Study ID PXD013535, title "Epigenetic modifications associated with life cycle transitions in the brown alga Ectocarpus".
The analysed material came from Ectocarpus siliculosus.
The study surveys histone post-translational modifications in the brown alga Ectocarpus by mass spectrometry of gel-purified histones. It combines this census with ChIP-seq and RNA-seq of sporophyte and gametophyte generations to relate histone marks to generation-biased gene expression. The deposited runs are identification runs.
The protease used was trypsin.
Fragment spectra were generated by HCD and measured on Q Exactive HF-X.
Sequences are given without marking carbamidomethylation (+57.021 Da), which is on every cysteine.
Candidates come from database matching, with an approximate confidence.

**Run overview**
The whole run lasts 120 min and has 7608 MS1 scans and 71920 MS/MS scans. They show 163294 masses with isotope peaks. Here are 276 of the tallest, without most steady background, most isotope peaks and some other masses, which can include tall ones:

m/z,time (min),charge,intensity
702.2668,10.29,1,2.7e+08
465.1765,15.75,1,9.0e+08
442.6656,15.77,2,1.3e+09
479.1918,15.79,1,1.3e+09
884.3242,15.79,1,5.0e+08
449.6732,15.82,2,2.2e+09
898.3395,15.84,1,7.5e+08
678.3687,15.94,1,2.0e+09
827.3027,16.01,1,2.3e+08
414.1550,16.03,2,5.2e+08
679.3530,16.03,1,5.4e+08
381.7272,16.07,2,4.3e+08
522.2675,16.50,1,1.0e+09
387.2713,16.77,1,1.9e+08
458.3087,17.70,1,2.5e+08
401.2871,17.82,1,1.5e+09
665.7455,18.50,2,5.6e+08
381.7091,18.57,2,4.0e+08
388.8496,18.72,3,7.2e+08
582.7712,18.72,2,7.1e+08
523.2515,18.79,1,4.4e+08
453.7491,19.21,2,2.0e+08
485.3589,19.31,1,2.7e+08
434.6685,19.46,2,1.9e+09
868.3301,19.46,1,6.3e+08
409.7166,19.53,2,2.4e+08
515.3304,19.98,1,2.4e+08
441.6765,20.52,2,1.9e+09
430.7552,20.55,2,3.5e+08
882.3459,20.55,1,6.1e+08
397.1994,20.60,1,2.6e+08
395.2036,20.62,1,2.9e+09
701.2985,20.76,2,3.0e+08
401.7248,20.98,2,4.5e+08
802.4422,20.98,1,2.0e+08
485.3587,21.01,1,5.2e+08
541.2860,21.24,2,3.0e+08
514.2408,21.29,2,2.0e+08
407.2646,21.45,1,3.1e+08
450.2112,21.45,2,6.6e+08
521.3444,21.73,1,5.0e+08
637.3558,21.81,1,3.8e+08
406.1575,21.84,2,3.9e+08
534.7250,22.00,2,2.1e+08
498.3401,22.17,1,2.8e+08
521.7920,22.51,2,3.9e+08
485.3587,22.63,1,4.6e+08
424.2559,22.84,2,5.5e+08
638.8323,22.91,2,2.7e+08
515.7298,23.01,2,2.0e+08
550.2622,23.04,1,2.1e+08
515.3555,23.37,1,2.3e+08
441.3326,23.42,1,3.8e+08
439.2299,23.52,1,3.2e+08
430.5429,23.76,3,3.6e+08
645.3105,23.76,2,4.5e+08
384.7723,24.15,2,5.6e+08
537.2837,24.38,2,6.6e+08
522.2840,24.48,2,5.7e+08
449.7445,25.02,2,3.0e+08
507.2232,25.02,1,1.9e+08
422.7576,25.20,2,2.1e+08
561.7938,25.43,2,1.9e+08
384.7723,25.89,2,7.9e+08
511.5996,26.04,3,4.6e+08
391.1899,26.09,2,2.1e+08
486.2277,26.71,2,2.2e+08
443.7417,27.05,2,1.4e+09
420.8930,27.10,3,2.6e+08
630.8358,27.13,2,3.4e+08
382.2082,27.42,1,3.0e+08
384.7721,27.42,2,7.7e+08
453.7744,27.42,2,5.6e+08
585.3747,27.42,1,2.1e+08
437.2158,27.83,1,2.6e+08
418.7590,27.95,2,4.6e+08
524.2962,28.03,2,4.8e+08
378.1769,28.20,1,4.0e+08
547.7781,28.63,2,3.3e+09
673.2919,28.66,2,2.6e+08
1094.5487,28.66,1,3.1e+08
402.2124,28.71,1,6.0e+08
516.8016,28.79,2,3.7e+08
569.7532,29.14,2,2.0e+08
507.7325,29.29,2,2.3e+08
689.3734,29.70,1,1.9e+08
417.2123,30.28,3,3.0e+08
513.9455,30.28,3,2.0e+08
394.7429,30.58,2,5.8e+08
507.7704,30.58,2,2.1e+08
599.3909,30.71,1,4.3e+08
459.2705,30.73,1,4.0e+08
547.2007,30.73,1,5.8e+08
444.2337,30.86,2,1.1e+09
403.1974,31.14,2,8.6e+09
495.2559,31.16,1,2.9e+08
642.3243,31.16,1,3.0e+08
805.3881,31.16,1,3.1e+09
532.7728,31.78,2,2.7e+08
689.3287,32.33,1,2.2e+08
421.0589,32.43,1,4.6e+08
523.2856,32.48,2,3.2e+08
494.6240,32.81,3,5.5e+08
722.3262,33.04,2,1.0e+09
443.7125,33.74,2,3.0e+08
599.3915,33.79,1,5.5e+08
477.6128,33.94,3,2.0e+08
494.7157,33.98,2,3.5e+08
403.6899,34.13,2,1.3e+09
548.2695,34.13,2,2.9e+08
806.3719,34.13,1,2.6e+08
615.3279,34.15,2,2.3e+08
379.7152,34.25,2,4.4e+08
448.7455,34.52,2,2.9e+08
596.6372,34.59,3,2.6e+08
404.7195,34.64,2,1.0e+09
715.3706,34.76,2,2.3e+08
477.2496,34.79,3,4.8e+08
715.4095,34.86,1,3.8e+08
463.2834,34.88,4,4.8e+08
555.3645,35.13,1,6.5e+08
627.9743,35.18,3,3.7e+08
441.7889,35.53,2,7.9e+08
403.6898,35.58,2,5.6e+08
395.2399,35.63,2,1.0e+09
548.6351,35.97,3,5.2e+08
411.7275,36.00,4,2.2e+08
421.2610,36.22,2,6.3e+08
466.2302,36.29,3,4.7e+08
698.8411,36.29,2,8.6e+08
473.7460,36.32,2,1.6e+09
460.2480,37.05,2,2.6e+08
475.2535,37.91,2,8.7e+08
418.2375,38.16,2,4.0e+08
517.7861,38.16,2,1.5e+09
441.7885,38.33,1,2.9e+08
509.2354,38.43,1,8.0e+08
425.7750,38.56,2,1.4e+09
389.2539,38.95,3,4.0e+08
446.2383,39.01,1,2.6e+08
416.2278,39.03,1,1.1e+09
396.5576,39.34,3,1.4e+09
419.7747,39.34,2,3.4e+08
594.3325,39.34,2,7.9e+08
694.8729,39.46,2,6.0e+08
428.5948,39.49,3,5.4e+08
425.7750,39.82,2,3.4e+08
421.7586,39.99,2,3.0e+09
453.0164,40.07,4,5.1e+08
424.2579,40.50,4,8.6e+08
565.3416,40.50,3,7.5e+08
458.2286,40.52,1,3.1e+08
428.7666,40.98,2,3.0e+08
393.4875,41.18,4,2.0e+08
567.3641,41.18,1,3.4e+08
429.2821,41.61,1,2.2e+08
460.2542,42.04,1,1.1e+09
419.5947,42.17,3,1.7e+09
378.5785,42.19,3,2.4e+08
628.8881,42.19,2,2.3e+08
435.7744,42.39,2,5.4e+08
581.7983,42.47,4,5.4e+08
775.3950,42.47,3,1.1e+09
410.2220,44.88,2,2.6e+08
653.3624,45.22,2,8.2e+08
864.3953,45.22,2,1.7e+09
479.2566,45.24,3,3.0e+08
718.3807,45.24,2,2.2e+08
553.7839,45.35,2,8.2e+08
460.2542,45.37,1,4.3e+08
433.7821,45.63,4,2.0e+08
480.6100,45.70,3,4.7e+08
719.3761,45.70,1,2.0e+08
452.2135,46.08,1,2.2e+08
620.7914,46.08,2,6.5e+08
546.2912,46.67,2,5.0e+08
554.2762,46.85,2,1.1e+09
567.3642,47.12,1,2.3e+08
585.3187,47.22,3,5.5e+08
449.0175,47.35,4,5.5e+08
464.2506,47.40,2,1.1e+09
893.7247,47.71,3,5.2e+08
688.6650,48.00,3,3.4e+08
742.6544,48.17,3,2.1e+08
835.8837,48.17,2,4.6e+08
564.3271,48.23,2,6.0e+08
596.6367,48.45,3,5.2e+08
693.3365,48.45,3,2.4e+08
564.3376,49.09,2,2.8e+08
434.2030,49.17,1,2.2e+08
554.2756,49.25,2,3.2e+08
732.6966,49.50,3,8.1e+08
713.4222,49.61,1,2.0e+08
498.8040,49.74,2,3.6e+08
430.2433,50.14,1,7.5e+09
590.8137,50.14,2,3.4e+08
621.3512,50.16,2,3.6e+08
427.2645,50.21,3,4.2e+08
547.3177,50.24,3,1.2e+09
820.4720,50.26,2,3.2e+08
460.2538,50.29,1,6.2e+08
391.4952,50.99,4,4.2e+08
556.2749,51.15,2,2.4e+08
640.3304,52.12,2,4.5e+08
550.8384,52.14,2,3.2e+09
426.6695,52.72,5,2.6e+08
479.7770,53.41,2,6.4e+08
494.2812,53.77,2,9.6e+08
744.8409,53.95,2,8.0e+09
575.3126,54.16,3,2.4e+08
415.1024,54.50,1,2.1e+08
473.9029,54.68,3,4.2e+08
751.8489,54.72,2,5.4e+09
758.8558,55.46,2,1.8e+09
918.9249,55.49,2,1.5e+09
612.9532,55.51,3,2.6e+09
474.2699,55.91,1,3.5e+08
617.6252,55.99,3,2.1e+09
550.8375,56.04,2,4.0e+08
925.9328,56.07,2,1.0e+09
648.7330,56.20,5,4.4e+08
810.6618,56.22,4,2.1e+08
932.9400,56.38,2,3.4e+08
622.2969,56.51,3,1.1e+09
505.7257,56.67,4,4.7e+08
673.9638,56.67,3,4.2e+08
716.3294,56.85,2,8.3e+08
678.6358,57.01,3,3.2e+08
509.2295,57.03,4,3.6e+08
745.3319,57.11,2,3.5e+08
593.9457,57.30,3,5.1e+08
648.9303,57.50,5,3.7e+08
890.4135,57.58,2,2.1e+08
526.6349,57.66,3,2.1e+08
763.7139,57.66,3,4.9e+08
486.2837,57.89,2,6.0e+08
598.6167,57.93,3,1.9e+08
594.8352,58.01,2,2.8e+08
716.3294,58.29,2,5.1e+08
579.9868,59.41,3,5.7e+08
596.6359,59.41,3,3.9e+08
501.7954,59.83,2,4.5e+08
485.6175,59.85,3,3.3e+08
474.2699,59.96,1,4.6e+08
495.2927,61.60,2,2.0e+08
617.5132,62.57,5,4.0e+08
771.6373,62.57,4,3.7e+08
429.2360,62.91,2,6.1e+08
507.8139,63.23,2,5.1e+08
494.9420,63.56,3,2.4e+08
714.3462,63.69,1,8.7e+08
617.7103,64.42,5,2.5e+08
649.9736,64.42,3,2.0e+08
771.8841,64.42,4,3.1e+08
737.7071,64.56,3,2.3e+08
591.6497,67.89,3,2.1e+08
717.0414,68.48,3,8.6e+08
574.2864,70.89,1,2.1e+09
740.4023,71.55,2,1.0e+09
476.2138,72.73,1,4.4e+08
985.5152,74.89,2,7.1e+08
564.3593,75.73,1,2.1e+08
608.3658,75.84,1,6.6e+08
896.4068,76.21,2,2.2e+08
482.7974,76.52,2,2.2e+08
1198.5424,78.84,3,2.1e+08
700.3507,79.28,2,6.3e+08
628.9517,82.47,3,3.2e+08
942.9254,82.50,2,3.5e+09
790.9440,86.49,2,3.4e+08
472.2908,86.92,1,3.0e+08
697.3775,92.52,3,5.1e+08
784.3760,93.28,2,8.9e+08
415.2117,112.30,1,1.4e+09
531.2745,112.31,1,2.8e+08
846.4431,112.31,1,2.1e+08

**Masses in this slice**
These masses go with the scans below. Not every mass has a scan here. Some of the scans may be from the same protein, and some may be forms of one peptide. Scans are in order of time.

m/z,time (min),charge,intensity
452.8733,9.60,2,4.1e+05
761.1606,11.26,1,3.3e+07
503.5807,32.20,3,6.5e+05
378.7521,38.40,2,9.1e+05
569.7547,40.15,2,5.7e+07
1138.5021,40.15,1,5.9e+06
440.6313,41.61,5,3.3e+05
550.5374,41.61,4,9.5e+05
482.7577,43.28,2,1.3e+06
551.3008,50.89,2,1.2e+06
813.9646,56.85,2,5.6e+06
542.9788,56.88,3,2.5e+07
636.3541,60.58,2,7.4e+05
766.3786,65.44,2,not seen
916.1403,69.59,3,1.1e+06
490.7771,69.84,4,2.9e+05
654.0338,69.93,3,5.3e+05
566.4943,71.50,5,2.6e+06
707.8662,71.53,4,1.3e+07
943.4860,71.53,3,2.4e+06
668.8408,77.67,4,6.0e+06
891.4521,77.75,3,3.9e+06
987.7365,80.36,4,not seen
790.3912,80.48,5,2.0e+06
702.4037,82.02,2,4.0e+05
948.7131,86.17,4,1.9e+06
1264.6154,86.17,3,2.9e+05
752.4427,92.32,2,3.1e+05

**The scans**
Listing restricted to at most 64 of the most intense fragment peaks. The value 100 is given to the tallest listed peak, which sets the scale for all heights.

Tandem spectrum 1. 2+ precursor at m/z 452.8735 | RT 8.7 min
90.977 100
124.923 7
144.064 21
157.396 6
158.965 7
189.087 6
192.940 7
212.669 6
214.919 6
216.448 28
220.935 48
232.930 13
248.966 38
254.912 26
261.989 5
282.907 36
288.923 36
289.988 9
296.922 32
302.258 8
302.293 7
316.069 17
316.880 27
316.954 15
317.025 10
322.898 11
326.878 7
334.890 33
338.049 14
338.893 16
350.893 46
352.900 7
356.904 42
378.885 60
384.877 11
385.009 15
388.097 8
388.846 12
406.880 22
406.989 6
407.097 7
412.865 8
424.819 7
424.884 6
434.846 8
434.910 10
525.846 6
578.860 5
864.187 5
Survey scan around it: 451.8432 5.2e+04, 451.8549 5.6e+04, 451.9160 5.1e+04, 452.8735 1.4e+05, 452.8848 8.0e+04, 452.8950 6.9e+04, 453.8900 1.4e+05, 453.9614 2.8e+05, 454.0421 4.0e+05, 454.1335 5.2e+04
Ranked matches: unassigned

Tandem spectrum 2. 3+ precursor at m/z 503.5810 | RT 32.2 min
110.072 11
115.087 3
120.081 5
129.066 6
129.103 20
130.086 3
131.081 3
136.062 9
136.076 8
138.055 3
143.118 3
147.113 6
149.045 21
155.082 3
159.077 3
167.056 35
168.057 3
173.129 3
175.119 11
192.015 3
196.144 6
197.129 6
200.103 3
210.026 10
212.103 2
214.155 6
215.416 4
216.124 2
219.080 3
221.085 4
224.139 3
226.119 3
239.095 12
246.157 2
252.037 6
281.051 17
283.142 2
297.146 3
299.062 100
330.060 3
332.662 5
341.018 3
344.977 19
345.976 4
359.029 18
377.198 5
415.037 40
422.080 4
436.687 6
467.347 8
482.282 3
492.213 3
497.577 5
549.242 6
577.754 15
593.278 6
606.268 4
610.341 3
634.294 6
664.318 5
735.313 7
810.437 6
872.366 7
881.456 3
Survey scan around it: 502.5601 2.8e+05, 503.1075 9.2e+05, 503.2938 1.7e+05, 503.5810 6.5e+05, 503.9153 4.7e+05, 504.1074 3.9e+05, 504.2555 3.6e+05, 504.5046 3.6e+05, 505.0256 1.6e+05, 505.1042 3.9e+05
Ranked matches:
- QLLGPQHENDMAR (99%)
Peak labels: 110.072 [H immonium] | 175.119 [y1+] | 214.155 [a2+] | 224.139 [b2-H2O+] | 246.157 [y2+] | 377.198 [y3+] | 436.687 [y7++] | 492.213 [y8-NH3++] | 497.577 [precursor-H2O+++] | 549.242 [y9++] | 577.754 [y10++] | 606.268 [y5+] | 634.294 [y11++] | 735.313 [y6+] | 872.366 [y7+]

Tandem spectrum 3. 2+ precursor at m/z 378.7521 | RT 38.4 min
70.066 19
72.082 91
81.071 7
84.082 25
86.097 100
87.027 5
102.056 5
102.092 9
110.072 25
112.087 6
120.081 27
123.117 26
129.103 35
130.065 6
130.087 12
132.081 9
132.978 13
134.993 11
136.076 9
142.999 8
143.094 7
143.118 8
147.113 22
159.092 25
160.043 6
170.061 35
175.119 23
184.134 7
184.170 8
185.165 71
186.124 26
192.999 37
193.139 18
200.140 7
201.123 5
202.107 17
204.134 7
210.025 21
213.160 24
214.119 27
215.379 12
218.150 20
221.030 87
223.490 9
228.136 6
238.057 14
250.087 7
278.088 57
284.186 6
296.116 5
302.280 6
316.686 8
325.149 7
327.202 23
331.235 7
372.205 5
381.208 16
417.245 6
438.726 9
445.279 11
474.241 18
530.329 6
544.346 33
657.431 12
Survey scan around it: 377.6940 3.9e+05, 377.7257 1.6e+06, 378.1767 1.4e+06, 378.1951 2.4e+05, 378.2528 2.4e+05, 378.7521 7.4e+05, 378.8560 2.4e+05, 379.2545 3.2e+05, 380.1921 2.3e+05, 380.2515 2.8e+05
Ranked matches:
- VLVNIAK (98%)
Peak labels: 72.082 [V immonium] | 84.082 [K-NH3 immonium] | 86.097 [L/I immonium] | 129.103 [y1-H2O+] | 130.087 [y1-NH3+] | 147.113 [y1+] | 185.165 [a2+] | 200.140 [y2-H2O+] | 201.123 [y2-NH3+] | 213.160 [b2+] | 218.150 [y2+] | 327.202 [int LVN] | 331.235 [y3+] | 445.279 [y4+] | 544.346 [y5+] | 657.431 [y6+]

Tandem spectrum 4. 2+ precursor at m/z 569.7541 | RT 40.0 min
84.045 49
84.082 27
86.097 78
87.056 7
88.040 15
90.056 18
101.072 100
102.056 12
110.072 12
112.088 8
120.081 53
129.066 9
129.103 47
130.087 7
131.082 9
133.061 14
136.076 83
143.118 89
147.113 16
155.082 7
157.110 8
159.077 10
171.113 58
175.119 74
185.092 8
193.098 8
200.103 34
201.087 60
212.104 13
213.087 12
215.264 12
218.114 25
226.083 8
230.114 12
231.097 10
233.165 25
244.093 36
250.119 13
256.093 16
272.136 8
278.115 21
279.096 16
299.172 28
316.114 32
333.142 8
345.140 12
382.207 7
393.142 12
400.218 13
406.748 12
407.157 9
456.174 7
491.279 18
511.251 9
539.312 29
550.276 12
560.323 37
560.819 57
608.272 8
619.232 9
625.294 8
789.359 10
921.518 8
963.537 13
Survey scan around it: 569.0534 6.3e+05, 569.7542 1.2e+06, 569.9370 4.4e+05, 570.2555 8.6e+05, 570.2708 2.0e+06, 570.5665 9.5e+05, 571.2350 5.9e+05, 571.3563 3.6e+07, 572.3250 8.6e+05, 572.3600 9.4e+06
Ranked matches:
- GLQTENYDQA (99%)
Peak labels: 84.045 [E-H2O immonium] | 86.097 [L/I immonium] | 87.056 [N immonium] | 88.040 [D immonium] | 90.056 [y1+] | 101.072 [Q immonium] | 102.056 [E immonium] | 136.076 [Y immonium] | 143.118 [a2+] | 171.113 [b2+] | 200.103 [y2-H2O+] | 201.087 [y2-NH3+] | 218.114 [y2+] | 299.172 [b3+] | 316.114 [y3-NH3+] | 333.142 [y3+] | 345.140 [int TEN] | 382.207 [b4-H2O+] | 393.142 [int NYD] | 400.218 [b4+] | 407.157 [int ENY] | 511.251 [b5-H2O+] | 625.294 [b6-H2O+]

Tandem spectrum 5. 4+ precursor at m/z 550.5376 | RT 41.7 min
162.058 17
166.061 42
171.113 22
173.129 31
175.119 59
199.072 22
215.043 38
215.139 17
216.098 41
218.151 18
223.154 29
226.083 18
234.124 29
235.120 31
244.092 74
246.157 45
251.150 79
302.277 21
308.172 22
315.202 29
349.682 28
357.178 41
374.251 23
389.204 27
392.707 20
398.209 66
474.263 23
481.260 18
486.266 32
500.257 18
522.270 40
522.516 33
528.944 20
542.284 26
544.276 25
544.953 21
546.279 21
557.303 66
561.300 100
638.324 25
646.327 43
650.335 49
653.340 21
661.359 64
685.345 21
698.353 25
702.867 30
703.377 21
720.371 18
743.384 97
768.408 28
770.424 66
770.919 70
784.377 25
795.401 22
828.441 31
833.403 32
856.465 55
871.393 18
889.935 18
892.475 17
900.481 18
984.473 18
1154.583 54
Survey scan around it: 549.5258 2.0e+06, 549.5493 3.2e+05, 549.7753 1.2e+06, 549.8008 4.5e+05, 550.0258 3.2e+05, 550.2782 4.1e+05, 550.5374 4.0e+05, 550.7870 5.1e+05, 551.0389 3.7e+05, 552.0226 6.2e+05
Ranked matches:
- LHGLLGIDRNDAEPHSVEAR (99%)
Peak labels: 175.119 [y1+] | 223.154 [a2+] | 246.157 [y2+] | 251.150 [b2+] | 308.172 [b3+] | 349.682 [y6++] | 389.204 [y7-H2O++] | 398.209 [y7++] | 474.263 [y4+] | 544.276 [y5-NH3+] | 546.279 [precursor-NH3++++] | 561.300 [y5+] | 650.335 [y18+++] | 698.353 [y6+] | 702.867 [b13++] | 795.401 [y7+] | 833.403 [y15++] | 889.935 [y16++]

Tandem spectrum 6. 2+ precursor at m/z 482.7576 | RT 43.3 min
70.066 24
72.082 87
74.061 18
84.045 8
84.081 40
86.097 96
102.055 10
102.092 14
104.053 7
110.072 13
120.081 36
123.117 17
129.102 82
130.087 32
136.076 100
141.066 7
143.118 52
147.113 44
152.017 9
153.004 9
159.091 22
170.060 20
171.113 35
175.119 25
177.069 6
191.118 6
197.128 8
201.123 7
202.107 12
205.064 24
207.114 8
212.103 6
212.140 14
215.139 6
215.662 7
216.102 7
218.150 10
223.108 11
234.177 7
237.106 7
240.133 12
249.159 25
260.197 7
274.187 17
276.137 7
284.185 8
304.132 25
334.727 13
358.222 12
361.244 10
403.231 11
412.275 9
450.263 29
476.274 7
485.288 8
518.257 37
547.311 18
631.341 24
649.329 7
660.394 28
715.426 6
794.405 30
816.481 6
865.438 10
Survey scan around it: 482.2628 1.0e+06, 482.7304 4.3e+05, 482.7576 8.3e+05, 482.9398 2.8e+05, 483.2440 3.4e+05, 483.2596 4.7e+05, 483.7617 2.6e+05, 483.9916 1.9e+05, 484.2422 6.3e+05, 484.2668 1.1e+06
Ranked matches:
- VAYIDEVR (99%)
Peak labels: 72.082 [V immonium] | 84.045 [E-H2O immonium] | 86.097 [L/I immonium] | 102.055 [E immonium] | 136.076 [Y immonium] | 143.118 [a2+] | 171.113 [b2+] | 175.119 [y1+] | 274.187 [y2+] | 403.231 [y3+] | 518.257 [y4+] | 631.341 [y5+] | 794.405 [y6+] | 865.438 [y7+]
Likely co-fragmented peptide: M[+15.9949]GVLADTLK, 2+, precursor 482.26. Ions: 147.113 [y1+] | 205.064 [b2+] | 260.197 [y2+] | 304.132 [b3+] | 361.244 [y3+] | 476.274 [y4+] | 547.311 [y5+] | 660.394 [y6+] | 816.481 [y8+]

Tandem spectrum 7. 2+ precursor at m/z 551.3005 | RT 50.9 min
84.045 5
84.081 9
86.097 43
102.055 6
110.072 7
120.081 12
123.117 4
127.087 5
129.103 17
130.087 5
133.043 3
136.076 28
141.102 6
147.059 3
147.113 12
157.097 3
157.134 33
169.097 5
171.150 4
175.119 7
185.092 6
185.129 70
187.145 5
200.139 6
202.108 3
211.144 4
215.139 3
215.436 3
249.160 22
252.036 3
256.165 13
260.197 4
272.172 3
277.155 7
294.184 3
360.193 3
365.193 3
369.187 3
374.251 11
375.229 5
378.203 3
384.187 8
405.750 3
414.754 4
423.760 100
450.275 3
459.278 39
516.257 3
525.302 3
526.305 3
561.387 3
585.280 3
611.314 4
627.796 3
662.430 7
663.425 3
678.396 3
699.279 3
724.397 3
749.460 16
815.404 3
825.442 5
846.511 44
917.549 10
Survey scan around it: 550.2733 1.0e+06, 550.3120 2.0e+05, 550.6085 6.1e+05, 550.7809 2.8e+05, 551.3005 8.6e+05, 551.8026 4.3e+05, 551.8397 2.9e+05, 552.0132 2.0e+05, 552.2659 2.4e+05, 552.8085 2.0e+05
Ranked matches:
- LYTLVQHVE (40%)
- another sequence or form (60%)
Peak labels: 84.045 [E-H2O immonium] | 86.097 [L/I immonium] | 102.055 [E immonium] | 110.072 [H immonium] | 136.076 [Y immonium] | 249.160 [a2+] | 277.155 [b2+] | 360.193 [b3-H2O+] | 378.203 [b3+] | 384.187 [y3+] | 611.314 [y5+] | 724.397 [y6+] | 825.442 [y7+]

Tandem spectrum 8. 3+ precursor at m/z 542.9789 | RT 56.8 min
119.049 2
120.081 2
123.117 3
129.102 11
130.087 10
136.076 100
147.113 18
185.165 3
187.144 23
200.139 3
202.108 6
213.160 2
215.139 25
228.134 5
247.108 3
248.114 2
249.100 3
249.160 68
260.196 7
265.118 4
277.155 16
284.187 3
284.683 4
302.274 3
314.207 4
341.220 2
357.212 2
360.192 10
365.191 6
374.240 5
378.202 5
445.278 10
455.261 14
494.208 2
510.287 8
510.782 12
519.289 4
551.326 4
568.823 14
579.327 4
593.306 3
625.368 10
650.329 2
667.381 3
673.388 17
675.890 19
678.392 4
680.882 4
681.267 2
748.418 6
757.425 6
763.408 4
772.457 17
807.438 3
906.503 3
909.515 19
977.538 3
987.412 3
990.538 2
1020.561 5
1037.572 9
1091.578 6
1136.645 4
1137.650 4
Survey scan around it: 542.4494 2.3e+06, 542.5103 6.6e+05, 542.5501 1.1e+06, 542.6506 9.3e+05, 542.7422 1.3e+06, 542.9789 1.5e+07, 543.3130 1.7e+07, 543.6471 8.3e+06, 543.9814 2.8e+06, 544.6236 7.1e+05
Ranked matches:
- LYTLVQHVEVANIK (99%)
Peak labels: 129.102 [y1-H2O+] | 130.087 [y1-NH3+] | 136.076 [Y immonium] | 147.113 [y1+] | 185.165 [int LV-CO] | 187.144 [int TL-CO] | 200.139 [int VQ-CO] | 213.160 [int LV] | 215.139 [int TL] | 228.134 [int VQ] | 247.108 [int YT-H2O] | 249.160 [a2+] | 260.196 [y2+] | 265.118 [int YT] | 277.155 [b2+] | 314.207 [int TLV] | 341.220 [int LVQ] | 357.212 [y3-NH3+] | 360.192 [b3-H2O+] | 365.191 [int VQH] | 374.240 [y3+] | 378.202 [b3+] | 445.278 [y4+] | 455.261 [y8++] | 510.287 [y9-H2O++] | 510.782 [y9-NH3++] | 519.289 [y9++] | 568.823 [y10++] | 625.368 [y11++] | 667.381 [y12-NH3++] | 673.388 [y6+] | 675.890 [y12++] | 748.418 [y13-H2O++] | 757.425 [y13++] | 772.457 [y7+] | 909.515 [y8+] | 1037.572 [y9+] | 1136.645 [y10+] | 1137.650 [y10+ isotope]

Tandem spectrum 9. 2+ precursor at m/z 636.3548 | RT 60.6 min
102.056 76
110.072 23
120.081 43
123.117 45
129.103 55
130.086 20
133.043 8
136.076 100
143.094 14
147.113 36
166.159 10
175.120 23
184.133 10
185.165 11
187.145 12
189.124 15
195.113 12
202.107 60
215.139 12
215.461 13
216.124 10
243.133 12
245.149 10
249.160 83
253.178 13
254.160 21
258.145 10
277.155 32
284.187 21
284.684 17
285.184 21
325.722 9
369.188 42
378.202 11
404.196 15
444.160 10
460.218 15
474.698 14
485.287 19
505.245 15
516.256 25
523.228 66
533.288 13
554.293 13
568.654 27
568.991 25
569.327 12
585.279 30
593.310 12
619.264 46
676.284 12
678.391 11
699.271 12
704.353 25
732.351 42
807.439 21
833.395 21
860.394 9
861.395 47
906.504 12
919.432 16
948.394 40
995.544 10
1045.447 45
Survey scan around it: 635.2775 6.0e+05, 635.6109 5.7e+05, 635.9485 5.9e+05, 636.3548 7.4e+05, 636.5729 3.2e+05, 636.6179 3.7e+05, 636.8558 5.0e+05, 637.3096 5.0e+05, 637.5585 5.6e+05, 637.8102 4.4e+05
Ranked matches: no peptide assigned

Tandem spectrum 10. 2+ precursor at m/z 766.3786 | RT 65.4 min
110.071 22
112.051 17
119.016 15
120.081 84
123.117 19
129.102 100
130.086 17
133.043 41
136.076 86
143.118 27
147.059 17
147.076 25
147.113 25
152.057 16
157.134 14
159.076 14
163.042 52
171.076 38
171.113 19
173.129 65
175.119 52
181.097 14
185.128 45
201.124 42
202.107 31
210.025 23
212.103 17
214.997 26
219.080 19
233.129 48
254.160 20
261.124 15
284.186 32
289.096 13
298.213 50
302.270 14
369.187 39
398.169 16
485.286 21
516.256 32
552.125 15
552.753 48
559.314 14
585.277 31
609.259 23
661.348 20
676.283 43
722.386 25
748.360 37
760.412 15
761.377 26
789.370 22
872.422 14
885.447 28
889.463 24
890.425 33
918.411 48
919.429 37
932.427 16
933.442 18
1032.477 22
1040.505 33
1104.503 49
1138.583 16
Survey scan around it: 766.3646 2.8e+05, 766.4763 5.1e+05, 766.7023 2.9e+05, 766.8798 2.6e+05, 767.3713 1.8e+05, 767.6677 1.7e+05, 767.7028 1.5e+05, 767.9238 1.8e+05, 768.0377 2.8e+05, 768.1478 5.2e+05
Ranked matches:
- TVEGIM[+15.9949]YYEAALR (99%)
Peak labels: 136.076 [Y immonium] | 173.129 [a2+] | 175.119 [y1+] | 201.124 [b2+] | 559.314 [y5+] | 722.386 [y6+] | 885.447 [y7+] | 1032.477 [y8+] | 1138.583 [y10-CH4SO+]

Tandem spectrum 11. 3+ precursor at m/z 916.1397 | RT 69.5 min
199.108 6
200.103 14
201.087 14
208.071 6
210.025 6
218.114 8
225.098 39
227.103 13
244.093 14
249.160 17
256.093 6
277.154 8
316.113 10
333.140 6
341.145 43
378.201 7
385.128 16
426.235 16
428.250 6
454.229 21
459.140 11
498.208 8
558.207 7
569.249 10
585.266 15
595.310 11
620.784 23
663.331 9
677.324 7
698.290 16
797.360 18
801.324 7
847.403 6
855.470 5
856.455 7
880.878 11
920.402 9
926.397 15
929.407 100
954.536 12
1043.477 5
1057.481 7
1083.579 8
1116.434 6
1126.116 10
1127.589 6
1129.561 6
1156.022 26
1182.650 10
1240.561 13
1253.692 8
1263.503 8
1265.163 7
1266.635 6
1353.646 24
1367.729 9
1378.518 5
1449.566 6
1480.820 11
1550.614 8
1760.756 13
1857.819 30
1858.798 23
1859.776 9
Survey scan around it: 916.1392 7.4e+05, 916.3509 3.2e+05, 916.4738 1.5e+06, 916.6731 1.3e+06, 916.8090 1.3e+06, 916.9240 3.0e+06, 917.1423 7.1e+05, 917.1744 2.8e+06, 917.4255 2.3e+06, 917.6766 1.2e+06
Ranked matches:
- LYTLVQHVEVANIKGLQTENYDQA (99%)
Peak labels: 200.103 [y2-H2O+] | 201.087 [y2-NH3+] | 218.114 [y2+] | 249.160 [a2+] | 277.154 [b2+] | 316.113 [y3-NH3+] | 333.140 [y3+] | 378.201 [b3+] | 855.470 [b7+] | 954.536 [b8+] | 1083.579 [b9+] | 1126.116 [b20++] | 1182.650 [b10+] | 1253.692 [b11+] | 1265.163 [b22++] | 1367.729 [b12+] | 1480.820 [b13+]

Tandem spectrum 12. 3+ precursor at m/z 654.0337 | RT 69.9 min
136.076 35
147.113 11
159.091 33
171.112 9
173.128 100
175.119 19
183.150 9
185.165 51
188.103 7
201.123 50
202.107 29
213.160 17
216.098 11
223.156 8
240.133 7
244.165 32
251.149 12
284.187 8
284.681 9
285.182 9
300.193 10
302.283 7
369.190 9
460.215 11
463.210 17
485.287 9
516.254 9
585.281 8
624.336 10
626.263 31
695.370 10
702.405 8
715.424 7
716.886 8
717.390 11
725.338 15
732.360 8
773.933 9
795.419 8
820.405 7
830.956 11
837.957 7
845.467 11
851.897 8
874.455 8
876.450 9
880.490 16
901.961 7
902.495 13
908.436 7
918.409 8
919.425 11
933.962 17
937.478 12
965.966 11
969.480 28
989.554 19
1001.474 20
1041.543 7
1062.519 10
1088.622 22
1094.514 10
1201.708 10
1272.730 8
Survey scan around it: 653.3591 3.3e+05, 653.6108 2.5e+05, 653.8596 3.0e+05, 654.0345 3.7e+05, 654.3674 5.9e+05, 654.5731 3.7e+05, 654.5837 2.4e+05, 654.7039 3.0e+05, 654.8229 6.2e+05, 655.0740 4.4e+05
Ranked matches:
- SIVADTTAIVSSLHHALPK (99%)
Peak labels: 147.113 [y1+] | 173.128 [a2+] | 201.123 [b2+] | 244.165 [y2+] | 300.193 [b3+] | 702.405 [y6+] | 830.956 [y16++] | 880.490 [y17++] | 989.554 [y9+] | 1088.622 [y10+] | 1201.708 [y11+]

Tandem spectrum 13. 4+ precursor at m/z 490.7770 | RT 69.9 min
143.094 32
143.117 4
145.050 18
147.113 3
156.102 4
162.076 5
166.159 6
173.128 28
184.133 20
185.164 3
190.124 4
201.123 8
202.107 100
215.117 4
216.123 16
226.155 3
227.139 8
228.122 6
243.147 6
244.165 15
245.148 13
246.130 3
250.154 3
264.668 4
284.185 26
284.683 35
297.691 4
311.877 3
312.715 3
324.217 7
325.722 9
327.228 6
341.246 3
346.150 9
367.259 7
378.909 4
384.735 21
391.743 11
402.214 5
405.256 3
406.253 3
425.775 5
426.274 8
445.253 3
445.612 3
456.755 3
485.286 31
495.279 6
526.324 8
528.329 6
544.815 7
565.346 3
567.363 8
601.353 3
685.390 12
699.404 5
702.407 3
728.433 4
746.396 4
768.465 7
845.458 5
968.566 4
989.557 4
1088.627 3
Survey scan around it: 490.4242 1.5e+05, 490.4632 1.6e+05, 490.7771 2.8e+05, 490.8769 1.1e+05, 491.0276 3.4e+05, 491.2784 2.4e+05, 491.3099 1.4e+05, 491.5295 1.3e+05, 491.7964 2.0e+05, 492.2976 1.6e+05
The same neutral mass as scan 12, in a different charge state and at about the same time. Recurring here: that scan's b2+, y1+, y2+, y6+, y9+ and y10+.
Ranked matches:
- SIVADTTAIVSSLHHALPK (90%)
Peak labels: 147.113 [y1+] | 173.128 [a2+] | 201.123 [b2+] | 226.155 [y2-H2O+] | 227.139 [y2-NH3+] | 244.165 [y2+] | 495.279 [y9++] | 544.815 [y10++] | 565.346 [y5+] | 601.353 [y11++] | 702.407 [y6+] | 989.557 [y9+] | 1088.627 [y10+]

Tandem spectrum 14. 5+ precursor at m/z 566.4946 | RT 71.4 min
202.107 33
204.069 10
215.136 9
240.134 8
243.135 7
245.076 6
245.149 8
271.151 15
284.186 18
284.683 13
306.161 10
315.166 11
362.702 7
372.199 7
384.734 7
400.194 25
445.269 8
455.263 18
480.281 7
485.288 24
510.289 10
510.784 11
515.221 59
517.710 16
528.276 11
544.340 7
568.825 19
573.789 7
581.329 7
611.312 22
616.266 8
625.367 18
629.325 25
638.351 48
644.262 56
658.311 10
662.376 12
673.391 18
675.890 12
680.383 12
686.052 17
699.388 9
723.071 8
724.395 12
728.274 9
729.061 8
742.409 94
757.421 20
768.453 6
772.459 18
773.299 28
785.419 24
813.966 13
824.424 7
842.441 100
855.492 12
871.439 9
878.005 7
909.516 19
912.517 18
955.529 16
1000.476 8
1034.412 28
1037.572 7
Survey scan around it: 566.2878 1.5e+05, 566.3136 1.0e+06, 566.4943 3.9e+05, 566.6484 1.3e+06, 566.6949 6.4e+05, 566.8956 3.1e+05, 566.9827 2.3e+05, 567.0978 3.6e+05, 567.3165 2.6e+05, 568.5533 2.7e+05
Relative to scan 8, the neutral mass is about 1201.52 Da heavier. Recurring here: that scan's y7+, y8+, y8++, y9+, y10++, y11++, y12++ and y13++.
Ranked matches:
- RNEDEEATEKLYTLVQHVEVANIK (99%)
Peak labels: 271.151 [b2+] | 372.199 [a3+] | 400.194 [b3+] | 455.263 [y8++] | 510.289 [y9-H2O++] | 510.784 [y9-NH3++] | 515.221 [b4+] | 544.340 [y5+] | 568.825 [y10++] | 616.266 [a5+] | 625.367 [y11++] | 644.262 [b5+] | 658.311 [b11++] | 662.376 [y17+++] | 673.391 [y6+] | 675.890 [y12++] | 686.052 [y18+++] | 729.061 [y19+++] | 757.421 [y13++] | 772.459 [y7+] | 773.299 [b6+] | 813.966 [y14++] | 878.005 [y15++] | 909.516 [y8+] | 1037.572 [y9+]
Likely co-fragmented peptide: KGDQVTLIGFGTFSVK, 3+, precursor 566.31. Ions: 480.281 [y4+] | 528.276 [b5+] | 581.329 [y5+] | 629.325 [b6+] | 638.351 [y6+] | 742.409 [b7+] | 785.419 [y7+] | 842.441 [y8+] | 855.492 [b8+] | 912.517 [b9+] | 955.529 [y9+]

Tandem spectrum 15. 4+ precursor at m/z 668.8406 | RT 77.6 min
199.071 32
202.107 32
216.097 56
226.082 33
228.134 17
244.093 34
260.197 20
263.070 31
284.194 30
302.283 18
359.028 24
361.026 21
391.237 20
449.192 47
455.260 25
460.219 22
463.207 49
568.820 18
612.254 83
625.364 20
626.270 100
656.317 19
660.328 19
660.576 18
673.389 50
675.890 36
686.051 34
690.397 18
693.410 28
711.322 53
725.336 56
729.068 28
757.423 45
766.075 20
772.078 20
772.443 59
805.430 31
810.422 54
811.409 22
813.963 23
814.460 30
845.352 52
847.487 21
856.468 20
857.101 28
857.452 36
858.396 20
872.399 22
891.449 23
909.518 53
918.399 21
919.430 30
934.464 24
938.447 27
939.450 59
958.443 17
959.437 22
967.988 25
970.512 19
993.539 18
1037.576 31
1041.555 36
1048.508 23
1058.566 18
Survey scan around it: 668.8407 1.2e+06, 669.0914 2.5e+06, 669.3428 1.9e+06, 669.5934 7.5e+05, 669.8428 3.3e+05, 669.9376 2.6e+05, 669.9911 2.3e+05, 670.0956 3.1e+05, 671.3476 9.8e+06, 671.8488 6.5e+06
Against scan 14, this peptide measures about 156.10 Da lighter. Shared peaks include scan 14's y9+, y10++, y11++, y12++, y13++, y14++, y18+++ and y19+++. Shifted by that mass: scan 14's b3+ to 244.093 (b2+ here).
Ranked matches:
- NEDEEATEKLYTLVQHVEVANIK (99%)
Peak labels: 216.097 [a2+] | 226.082 [b2-H2O+] | 244.093 [b2+] | 260.197 [y2+] | 455.260 [y8++] | 568.820 [y10++] | 625.364 [y11++] | 673.389 [y6+] | 675.890 [y12++] | 686.051 [y18+++] | 729.068 [y19+++] | 757.423 [y13++] | 772.078 [y20+++] | 772.443 [y7+] | 810.422 [y21+++] | 813.963 [y14++] | 814.460 [y14++ isotope] | 891.449 [precursor+++] | 909.518 [y8+] | 1037.576 [y9+]

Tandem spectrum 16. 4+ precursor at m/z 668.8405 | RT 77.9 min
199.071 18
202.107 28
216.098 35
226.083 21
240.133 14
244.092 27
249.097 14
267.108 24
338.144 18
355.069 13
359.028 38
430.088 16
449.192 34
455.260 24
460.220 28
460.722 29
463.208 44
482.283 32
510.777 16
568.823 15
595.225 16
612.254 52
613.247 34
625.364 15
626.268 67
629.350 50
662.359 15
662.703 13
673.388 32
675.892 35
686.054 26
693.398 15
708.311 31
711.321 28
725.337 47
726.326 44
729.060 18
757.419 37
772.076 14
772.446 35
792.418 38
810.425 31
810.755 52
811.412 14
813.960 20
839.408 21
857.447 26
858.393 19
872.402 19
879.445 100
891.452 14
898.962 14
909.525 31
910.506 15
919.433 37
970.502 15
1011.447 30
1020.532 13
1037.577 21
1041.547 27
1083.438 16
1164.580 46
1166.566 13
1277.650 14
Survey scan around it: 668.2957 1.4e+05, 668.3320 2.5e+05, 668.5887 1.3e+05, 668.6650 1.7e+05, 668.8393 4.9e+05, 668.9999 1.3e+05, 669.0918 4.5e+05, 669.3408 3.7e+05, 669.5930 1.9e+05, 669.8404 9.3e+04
Same precursor as scan 15 and at about the same time. The peaks in common include scan 15's y11++, y12++, y13++, y14++, y18+++, y19+++, y20+++ and y21+++.
Ranked matches:
- NEDEEATEKLYTLVQHVEVANIK (99%)
Peak labels: 216.098 [a2+] | 226.083 [b2-H2O+] | 244.092 [b2+] | 455.260 [y8++] | 510.777 [y9-NH3++] | 568.823 [y10++] | 625.364 [y11++] | 673.388 [y6+] | 675.892 [y12++] | 686.054 [y18+++] | 729.060 [y19+++] | 757.419 [y13++] | 772.076 [y20+++] | 772.446 [y7+] | 810.425 [y21+++] | 810.755 [y21+++ isotope] | 813.960 [y14++] | 891.452 [precursor+++] | 909.525 [y8+] | 1020.532 [y9-NH3+] | 1037.577 [y9+]

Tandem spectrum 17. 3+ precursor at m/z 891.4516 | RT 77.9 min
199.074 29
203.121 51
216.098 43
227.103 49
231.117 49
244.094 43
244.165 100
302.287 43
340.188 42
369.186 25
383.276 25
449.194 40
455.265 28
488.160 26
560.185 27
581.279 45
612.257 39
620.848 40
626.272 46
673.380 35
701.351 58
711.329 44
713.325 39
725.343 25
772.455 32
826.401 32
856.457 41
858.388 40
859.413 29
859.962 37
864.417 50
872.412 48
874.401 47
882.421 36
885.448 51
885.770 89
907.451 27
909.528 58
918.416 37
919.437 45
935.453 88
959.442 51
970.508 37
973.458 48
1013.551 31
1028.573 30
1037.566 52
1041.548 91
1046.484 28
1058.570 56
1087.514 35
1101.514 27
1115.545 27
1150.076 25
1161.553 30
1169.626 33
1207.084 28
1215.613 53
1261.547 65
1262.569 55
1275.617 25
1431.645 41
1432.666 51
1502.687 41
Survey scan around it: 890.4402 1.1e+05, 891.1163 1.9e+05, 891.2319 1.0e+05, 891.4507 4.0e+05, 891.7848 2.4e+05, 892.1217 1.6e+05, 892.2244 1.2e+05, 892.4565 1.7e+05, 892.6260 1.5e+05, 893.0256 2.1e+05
The same neutral mass as scan 16, at another charge and at about the same time. Recurring here: scan 16's b2+, y6+, y7+, y8+, y8++ and y9+.
Ranked matches:
- NEDEEATEKLYTLVQHVEVANIK (90%)
Peak labels: 216.098 [a2+] | 244.094 [b2+] | 455.265 [y8++] | 488.160 [b4+] | 673.380 [y6+] | 772.455 [y7+] | 882.421 [b15++] | 885.448 [precursor-H2O+++] | 885.770 [precursor-NH3+++] | 909.528 [y8+] | 1028.573 [y18++] | 1037.566 [y9+] | 1150.076 [b20++] | 1207.084 [b21++]

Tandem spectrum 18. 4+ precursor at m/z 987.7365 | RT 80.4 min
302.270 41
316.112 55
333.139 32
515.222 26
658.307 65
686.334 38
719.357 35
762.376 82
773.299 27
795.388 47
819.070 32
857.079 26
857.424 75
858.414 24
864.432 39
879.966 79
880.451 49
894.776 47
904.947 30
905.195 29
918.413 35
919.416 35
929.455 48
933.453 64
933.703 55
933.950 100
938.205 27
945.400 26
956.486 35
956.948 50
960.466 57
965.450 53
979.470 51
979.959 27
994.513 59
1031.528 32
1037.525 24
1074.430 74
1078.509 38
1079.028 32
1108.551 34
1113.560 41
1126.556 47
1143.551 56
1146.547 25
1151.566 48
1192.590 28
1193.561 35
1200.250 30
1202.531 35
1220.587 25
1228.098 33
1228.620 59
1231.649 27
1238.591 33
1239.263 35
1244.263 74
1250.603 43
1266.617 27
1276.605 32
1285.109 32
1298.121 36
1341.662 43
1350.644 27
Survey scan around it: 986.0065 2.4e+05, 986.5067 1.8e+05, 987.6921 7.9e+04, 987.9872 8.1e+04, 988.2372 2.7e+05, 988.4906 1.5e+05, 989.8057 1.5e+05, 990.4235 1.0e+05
Compared with scan 14, the neutral mass is about 1119.48 Da heavier. Recurring here: that scan's b4+, b6+ and b11++.
Ranked matches:
- RNEDEEATEKLYTLVQHVEVANIKGLQTENYDQA (99%)
Peak labels: 316.112 [y3-NH3+] | 333.139 [y3+] | 515.222 [b4+] | 658.307 [b11++] | 686.334 [b17+++] | 719.357 [b18+++] | 762.376 [b19+++] | 773.299 [b6+] | 795.388 [b20+++] | 819.070 [b21+++] | 857.079 [b22+++] | 894.776 [b23+++] | 945.400 [b8+] | 956.486 [b25+++] | 960.466 [b16++] | 1074.430 [b9+] | 1079.028 [y19++] | 1113.560 [b29+++] | 1151.566 [b30+++] | 1192.590 [b20++] | 1202.531 [b10+] | 1228.098 [b21++] | 1244.263 [b32+++] | 1266.617 [y11+] | 1276.605 [b22-NH3++] | 1285.109 [b22++] | 1341.662 [b23++]

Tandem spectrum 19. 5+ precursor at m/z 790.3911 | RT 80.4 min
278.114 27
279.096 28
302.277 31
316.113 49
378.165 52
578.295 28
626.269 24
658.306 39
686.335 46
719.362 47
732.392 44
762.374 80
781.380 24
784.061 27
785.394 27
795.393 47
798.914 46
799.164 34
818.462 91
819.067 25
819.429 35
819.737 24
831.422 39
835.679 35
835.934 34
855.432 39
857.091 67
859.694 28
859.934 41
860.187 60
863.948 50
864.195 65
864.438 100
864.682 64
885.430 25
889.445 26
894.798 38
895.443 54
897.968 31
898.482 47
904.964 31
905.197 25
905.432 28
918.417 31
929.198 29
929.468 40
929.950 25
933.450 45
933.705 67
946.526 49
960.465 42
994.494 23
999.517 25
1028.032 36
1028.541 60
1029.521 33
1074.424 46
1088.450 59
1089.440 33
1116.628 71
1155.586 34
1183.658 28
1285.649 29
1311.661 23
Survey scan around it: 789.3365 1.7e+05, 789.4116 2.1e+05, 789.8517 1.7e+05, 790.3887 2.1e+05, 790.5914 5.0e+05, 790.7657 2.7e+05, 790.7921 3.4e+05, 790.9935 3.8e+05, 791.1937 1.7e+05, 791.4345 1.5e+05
Same neutral mass as scan 18, in a different charge state and at about the same time. The peaks in common include that scan's b11++, b16++, b17+++, b18+++, b19+++, b20+++, b21+++ and b22+++.
Ranked matches:
- RNEDEEATEKLYTLVQHVEVANIKGLQTENYDQA (90%)
Peak labels: 316.113 [y3-NH3+] | 658.306 [b11++] | 686.335 [b17+++] | 719.362 [b18+++] | 762.374 [b19+++] | 795.393 [b20+++] | 819.067 [b21+++] | 857.091 [b22+++] | 894.798 [b23+++] | 960.465 [b16++] | 1074.424 [b9+]

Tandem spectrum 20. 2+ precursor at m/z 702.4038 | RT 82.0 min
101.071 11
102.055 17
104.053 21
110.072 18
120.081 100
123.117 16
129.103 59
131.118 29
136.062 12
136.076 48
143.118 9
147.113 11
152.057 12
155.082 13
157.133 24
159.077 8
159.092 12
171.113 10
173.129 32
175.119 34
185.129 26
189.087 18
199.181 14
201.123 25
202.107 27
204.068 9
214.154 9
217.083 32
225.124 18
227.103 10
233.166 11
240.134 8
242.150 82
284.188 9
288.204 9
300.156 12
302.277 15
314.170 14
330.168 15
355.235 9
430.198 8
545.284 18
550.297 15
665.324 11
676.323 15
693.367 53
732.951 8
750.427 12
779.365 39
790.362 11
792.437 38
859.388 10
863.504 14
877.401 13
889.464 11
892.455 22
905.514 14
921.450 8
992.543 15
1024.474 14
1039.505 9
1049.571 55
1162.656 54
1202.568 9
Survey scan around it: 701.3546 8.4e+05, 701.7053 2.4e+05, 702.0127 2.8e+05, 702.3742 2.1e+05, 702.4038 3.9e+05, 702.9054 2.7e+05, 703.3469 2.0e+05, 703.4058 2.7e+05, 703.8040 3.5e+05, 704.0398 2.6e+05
Ranked matches:
- LQLGSLVGAFATAR (99%)
Peak labels: 101.071 [Q immonium] | 120.081 [F immonium] | 175.119 [y1+] | 214.154 [a2+] | 225.124 [b2-NH3+] | 242.150 [b2+] | 355.235 [b3+] | 693.367 [y7+] | 792.437 [y8+] | 905.514 [y9+] | 992.543 [y10+] | 1049.571 [y11+] | 1162.656 [y12+]

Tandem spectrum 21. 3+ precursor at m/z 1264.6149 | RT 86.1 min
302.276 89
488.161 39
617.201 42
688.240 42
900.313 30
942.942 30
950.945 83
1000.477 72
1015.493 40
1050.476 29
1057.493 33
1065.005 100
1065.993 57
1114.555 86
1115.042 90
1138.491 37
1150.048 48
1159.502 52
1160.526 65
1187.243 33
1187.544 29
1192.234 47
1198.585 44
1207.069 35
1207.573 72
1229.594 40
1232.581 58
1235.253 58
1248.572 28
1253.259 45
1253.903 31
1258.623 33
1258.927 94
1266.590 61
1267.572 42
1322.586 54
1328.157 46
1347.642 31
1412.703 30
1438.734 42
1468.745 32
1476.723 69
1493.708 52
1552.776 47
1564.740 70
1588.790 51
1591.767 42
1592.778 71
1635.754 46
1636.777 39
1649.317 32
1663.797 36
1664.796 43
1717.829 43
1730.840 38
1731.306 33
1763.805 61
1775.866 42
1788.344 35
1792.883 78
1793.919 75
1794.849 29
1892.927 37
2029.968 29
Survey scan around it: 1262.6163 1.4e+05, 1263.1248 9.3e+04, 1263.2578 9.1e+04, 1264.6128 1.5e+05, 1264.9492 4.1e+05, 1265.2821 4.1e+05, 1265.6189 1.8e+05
Relative to scan 18, this peptide measures about 156.09 Da lighter. The peaks in common include that scan's y11+. Moved by the same mass, divided by the ion's charge: scan 18's b6+ to 617.201 (b5+ here), b20++ to 1114.555 (b19++ here), b21++ to 1150.048 (b20++ here), b22++ to 1207.069 (b21++ here).
Ranked matches:
- NEDEEATEKLYTLVQHVEVANIKGLQTENYDQA (99%)
Peak labels: 488.161 [b4+] | 617.201 [b5+] | 688.240 [b6+] | 900.313 [b8-H2O+] | 950.945 [b16++] | 1000.477 [b17++] | 1065.005 [b18++] | 1114.555 [b19++] | 1138.491 [y10+] | 1150.048 [b20++] | 1159.502 [b10+] | 1198.585 [b21-NH3++] | 1207.069 [b21++] | 1207.573 [b21++ isotope] | 1248.572 [y11-H2O+] | 1258.623 [precursor-H2O+++] | 1258.927 [precursor-NH3+++] | 1266.590 [y11+] | 1322.586 [b11+] | 1347.642 [b24-NH3++] | 1412.703 [b25++] | 1476.723 [b26++] | 1493.708 [y13+] | 1552.776 [y27++] | 1564.740 [y14+] | 1591.767 [b28++] | 1635.754 [b14+] | 1663.797 [y15+] | 1664.796 [y15+ isotope] | 1763.805 [b15+] | 1775.866 [y16-NH3+] | 1792.883 [y16+]

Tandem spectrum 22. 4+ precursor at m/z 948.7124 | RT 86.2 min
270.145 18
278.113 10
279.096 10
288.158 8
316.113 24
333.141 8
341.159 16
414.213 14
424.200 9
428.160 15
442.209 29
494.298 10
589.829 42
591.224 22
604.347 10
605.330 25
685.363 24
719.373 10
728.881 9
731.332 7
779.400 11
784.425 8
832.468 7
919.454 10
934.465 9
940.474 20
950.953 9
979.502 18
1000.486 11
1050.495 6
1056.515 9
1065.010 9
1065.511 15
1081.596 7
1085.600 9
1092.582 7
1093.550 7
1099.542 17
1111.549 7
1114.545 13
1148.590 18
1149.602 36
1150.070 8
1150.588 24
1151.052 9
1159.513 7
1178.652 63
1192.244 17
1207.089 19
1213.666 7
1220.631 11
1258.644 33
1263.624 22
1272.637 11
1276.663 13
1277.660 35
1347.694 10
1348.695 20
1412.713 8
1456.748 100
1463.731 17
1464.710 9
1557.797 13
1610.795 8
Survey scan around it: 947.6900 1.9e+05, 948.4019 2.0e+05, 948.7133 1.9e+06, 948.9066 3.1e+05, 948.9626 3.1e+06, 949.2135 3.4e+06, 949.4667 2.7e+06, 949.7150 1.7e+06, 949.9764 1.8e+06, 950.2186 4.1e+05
The same neutral mass as scan 21, at another charge and at about the same time. Shared peaks include scan 21's b10+, b16++, b17++, b18++, b19++, b20++, b21++ and b25++.
Ranked matches:
- NEDEEATEKLYTLVQHVEVANIKGLQTENYDQA (90%)
Peak labels: 316.113 [y3-NH3+] | 333.141 [y3+] | 950.953 [b16++] | 1000.486 [b17++] | 1065.010 [b18++] | 1065.511 [b18++ isotope] | 1099.542 [b29+++] | 1114.545 [b19++] | 1150.070 [b20++] | 1159.513 [b10+] | 1192.244 [b31+++] | 1207.089 [b21++] | 1263.624 [b22++] | 1412.713 [b25++]

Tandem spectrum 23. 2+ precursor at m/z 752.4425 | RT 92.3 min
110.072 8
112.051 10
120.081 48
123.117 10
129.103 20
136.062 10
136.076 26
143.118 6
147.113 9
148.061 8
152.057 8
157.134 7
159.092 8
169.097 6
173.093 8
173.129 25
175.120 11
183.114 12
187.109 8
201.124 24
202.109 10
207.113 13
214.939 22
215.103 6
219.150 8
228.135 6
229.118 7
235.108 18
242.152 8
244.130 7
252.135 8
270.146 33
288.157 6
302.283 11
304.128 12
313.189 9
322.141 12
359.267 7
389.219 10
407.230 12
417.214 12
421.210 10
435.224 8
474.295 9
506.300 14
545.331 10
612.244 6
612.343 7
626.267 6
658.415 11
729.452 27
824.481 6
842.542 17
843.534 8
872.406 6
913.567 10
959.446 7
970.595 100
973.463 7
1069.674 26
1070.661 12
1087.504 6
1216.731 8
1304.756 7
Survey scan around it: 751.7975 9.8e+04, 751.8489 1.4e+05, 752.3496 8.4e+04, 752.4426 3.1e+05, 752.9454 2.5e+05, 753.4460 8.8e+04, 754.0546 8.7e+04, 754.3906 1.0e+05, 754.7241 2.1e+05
Ranked matches:
- LSSFVGAIAIADLVK (99%)
Peak labels: 120.081 [F immonium] | 129.103 [y1-H2O+] | 147.113 [y1+] | 173.129 [a2+] | 183.114 [b2-H2O+] | 201.124 [b2+] | 207.113 [int SF-CO] | 228.135 [int VGA] | 229.118 [int DL] | 235.108 [int SF] | 242.152 [int GAI] | 270.146 [b3-H2O+] | 288.157 [b3+] | 304.128 [int SSF-H2O] | 313.189 [int GAIA] | 322.141 [int SSF] | 359.267 [y3+] | 407.230 [a4+] | 417.214 [b4-H2O+] | 421.210 [int SSFV] | 435.224 [b4+] | 474.295 [y4+] | 545.331 [y5+] | 658.415 [y6+] | 729.452 [y7+] | 842.542 [y8+] | 913.567 [y9+] | 970.595 [y10+] | 1069.674 [y11+] | 1216.731 [y12+]

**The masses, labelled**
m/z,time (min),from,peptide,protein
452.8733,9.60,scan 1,no label,-
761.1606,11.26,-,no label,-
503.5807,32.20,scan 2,QLLGPQHENDMAR,"1,3-beta-glucan synthase (D7FY26)"
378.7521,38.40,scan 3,VLVNIAK,CCT-beta (D8LJ06)
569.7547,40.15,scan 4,GLQTENYDQA,60S ribosomal protein L31 (D8LF70)
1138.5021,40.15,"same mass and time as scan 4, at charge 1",GLQTENYDQA,60S ribosomal protein L31 (D8LF70)
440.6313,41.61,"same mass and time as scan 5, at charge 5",LHGLLGIDRNDAEPHSVEAR,"1,3-beta-glucan synthase (D7FY26)"
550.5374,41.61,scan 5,LHGLLGIDRNDAEPHSVEAR,"1,3-beta-glucan synthase (D7FY26)"
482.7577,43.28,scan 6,VAYIDEVR,"1,3-beta-glucan synthase (D7FY26)"
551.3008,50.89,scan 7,LYTLVQHVE (only a guess),"60S ribosomal protein L31 (D8LF70), if the peptide is right"
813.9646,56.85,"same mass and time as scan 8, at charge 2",LYTLVQHVEVANIK,60S ribosomal protein L31 (D8LF70)
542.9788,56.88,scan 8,LYTLVQHVEVANIK,60S ribosomal protein L31 (D8LF70)
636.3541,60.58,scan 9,no label,-
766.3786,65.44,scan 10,TVEGIM[+15.9949]YYEAALR,"1,3-beta-glucan synthase (D7FY26)"
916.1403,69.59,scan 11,LYTLVQHVEVANIKGLQTENYDQA,60S ribosomal protein L31 (D8LF70)
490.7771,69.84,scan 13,SIVADTTAIVSSLHHALPK,"1,3-beta-glucan synthase (D7FY26)"
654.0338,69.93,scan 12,SIVADTTAIVSSLHHALPK,"1,3-beta-glucan synthase (D7FY26)"
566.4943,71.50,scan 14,RNEDEEATEKLYTLVQHVEVANIK,60S ribosomal protein L31 (D8LF70)
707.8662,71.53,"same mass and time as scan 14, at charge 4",RNEDEEATEKLYTLVQHVEVANIK,60S ribosomal protein L31 (D8LF70)
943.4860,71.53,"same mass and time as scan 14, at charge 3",RNEDEEATEKLYTLVQHVEVANIK,60S ribosomal protein L31 (D8LF70)
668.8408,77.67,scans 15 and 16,NEDEEATEKLYTLVQHVEVANIK,60S ribosomal protein L31 (D8LF70)
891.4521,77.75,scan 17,NEDEEATEKLYTLVQHVEVANIK,60S ribosomal protein L31 (D8LF70)
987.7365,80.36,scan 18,RNEDEEATEKLYTLVQHVEVANIKGLQTENYDQA,60S ribosomal protein L31 (D8LF70)
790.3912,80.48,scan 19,RNEDEEATEKLYTLVQHVEVANIKGLQTENYDQA,60S ribosomal protein L31 (D8LF70)
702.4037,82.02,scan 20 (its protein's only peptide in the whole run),LQLGSLVGAFATAR,AAA+ ATPase domain-containing protein (D8LMR9) (rests on one peptide)
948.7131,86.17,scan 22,NEDEEATEKLYTLVQHVEVANIKGLQTENYDQA,60S ribosomal protein L31 (D8LF70)
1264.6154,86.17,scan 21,NEDEEATEKLYTLVQHVEVANIKGLQTENYDQA,60S ribosomal protein L31 (D8LF70)
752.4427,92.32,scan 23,LSSFVGAIAIADLVK,CCT-beta (D8LJ06)

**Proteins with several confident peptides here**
- Scans 2, 5, 6, 10, 12 and 13: 5 peptides of 1,3-beta-glucan synthase (Esi_0338_0032, D7FY26). These scans cover residues 971-983, 1008-1026, 1104-1123, 1227-1239 and 1295-1302 of its 1394 residues.
- Scans 3 and 23: 2 peptides of CCT-beta (Esi_0023_0162, D8LJ06). These scans cover residues 21-35 and 79-85 of its 527 residues.
- Scans 4, 8, 11, 14, 15, 16, 17, 18, 19, 21 and 22: 7 peptides of 60S ribosomal protein L31 (Esi_0141_0063, D8LF70). These scans cover residues 82-115 of its 115 residues. Scan 7 may belong here too.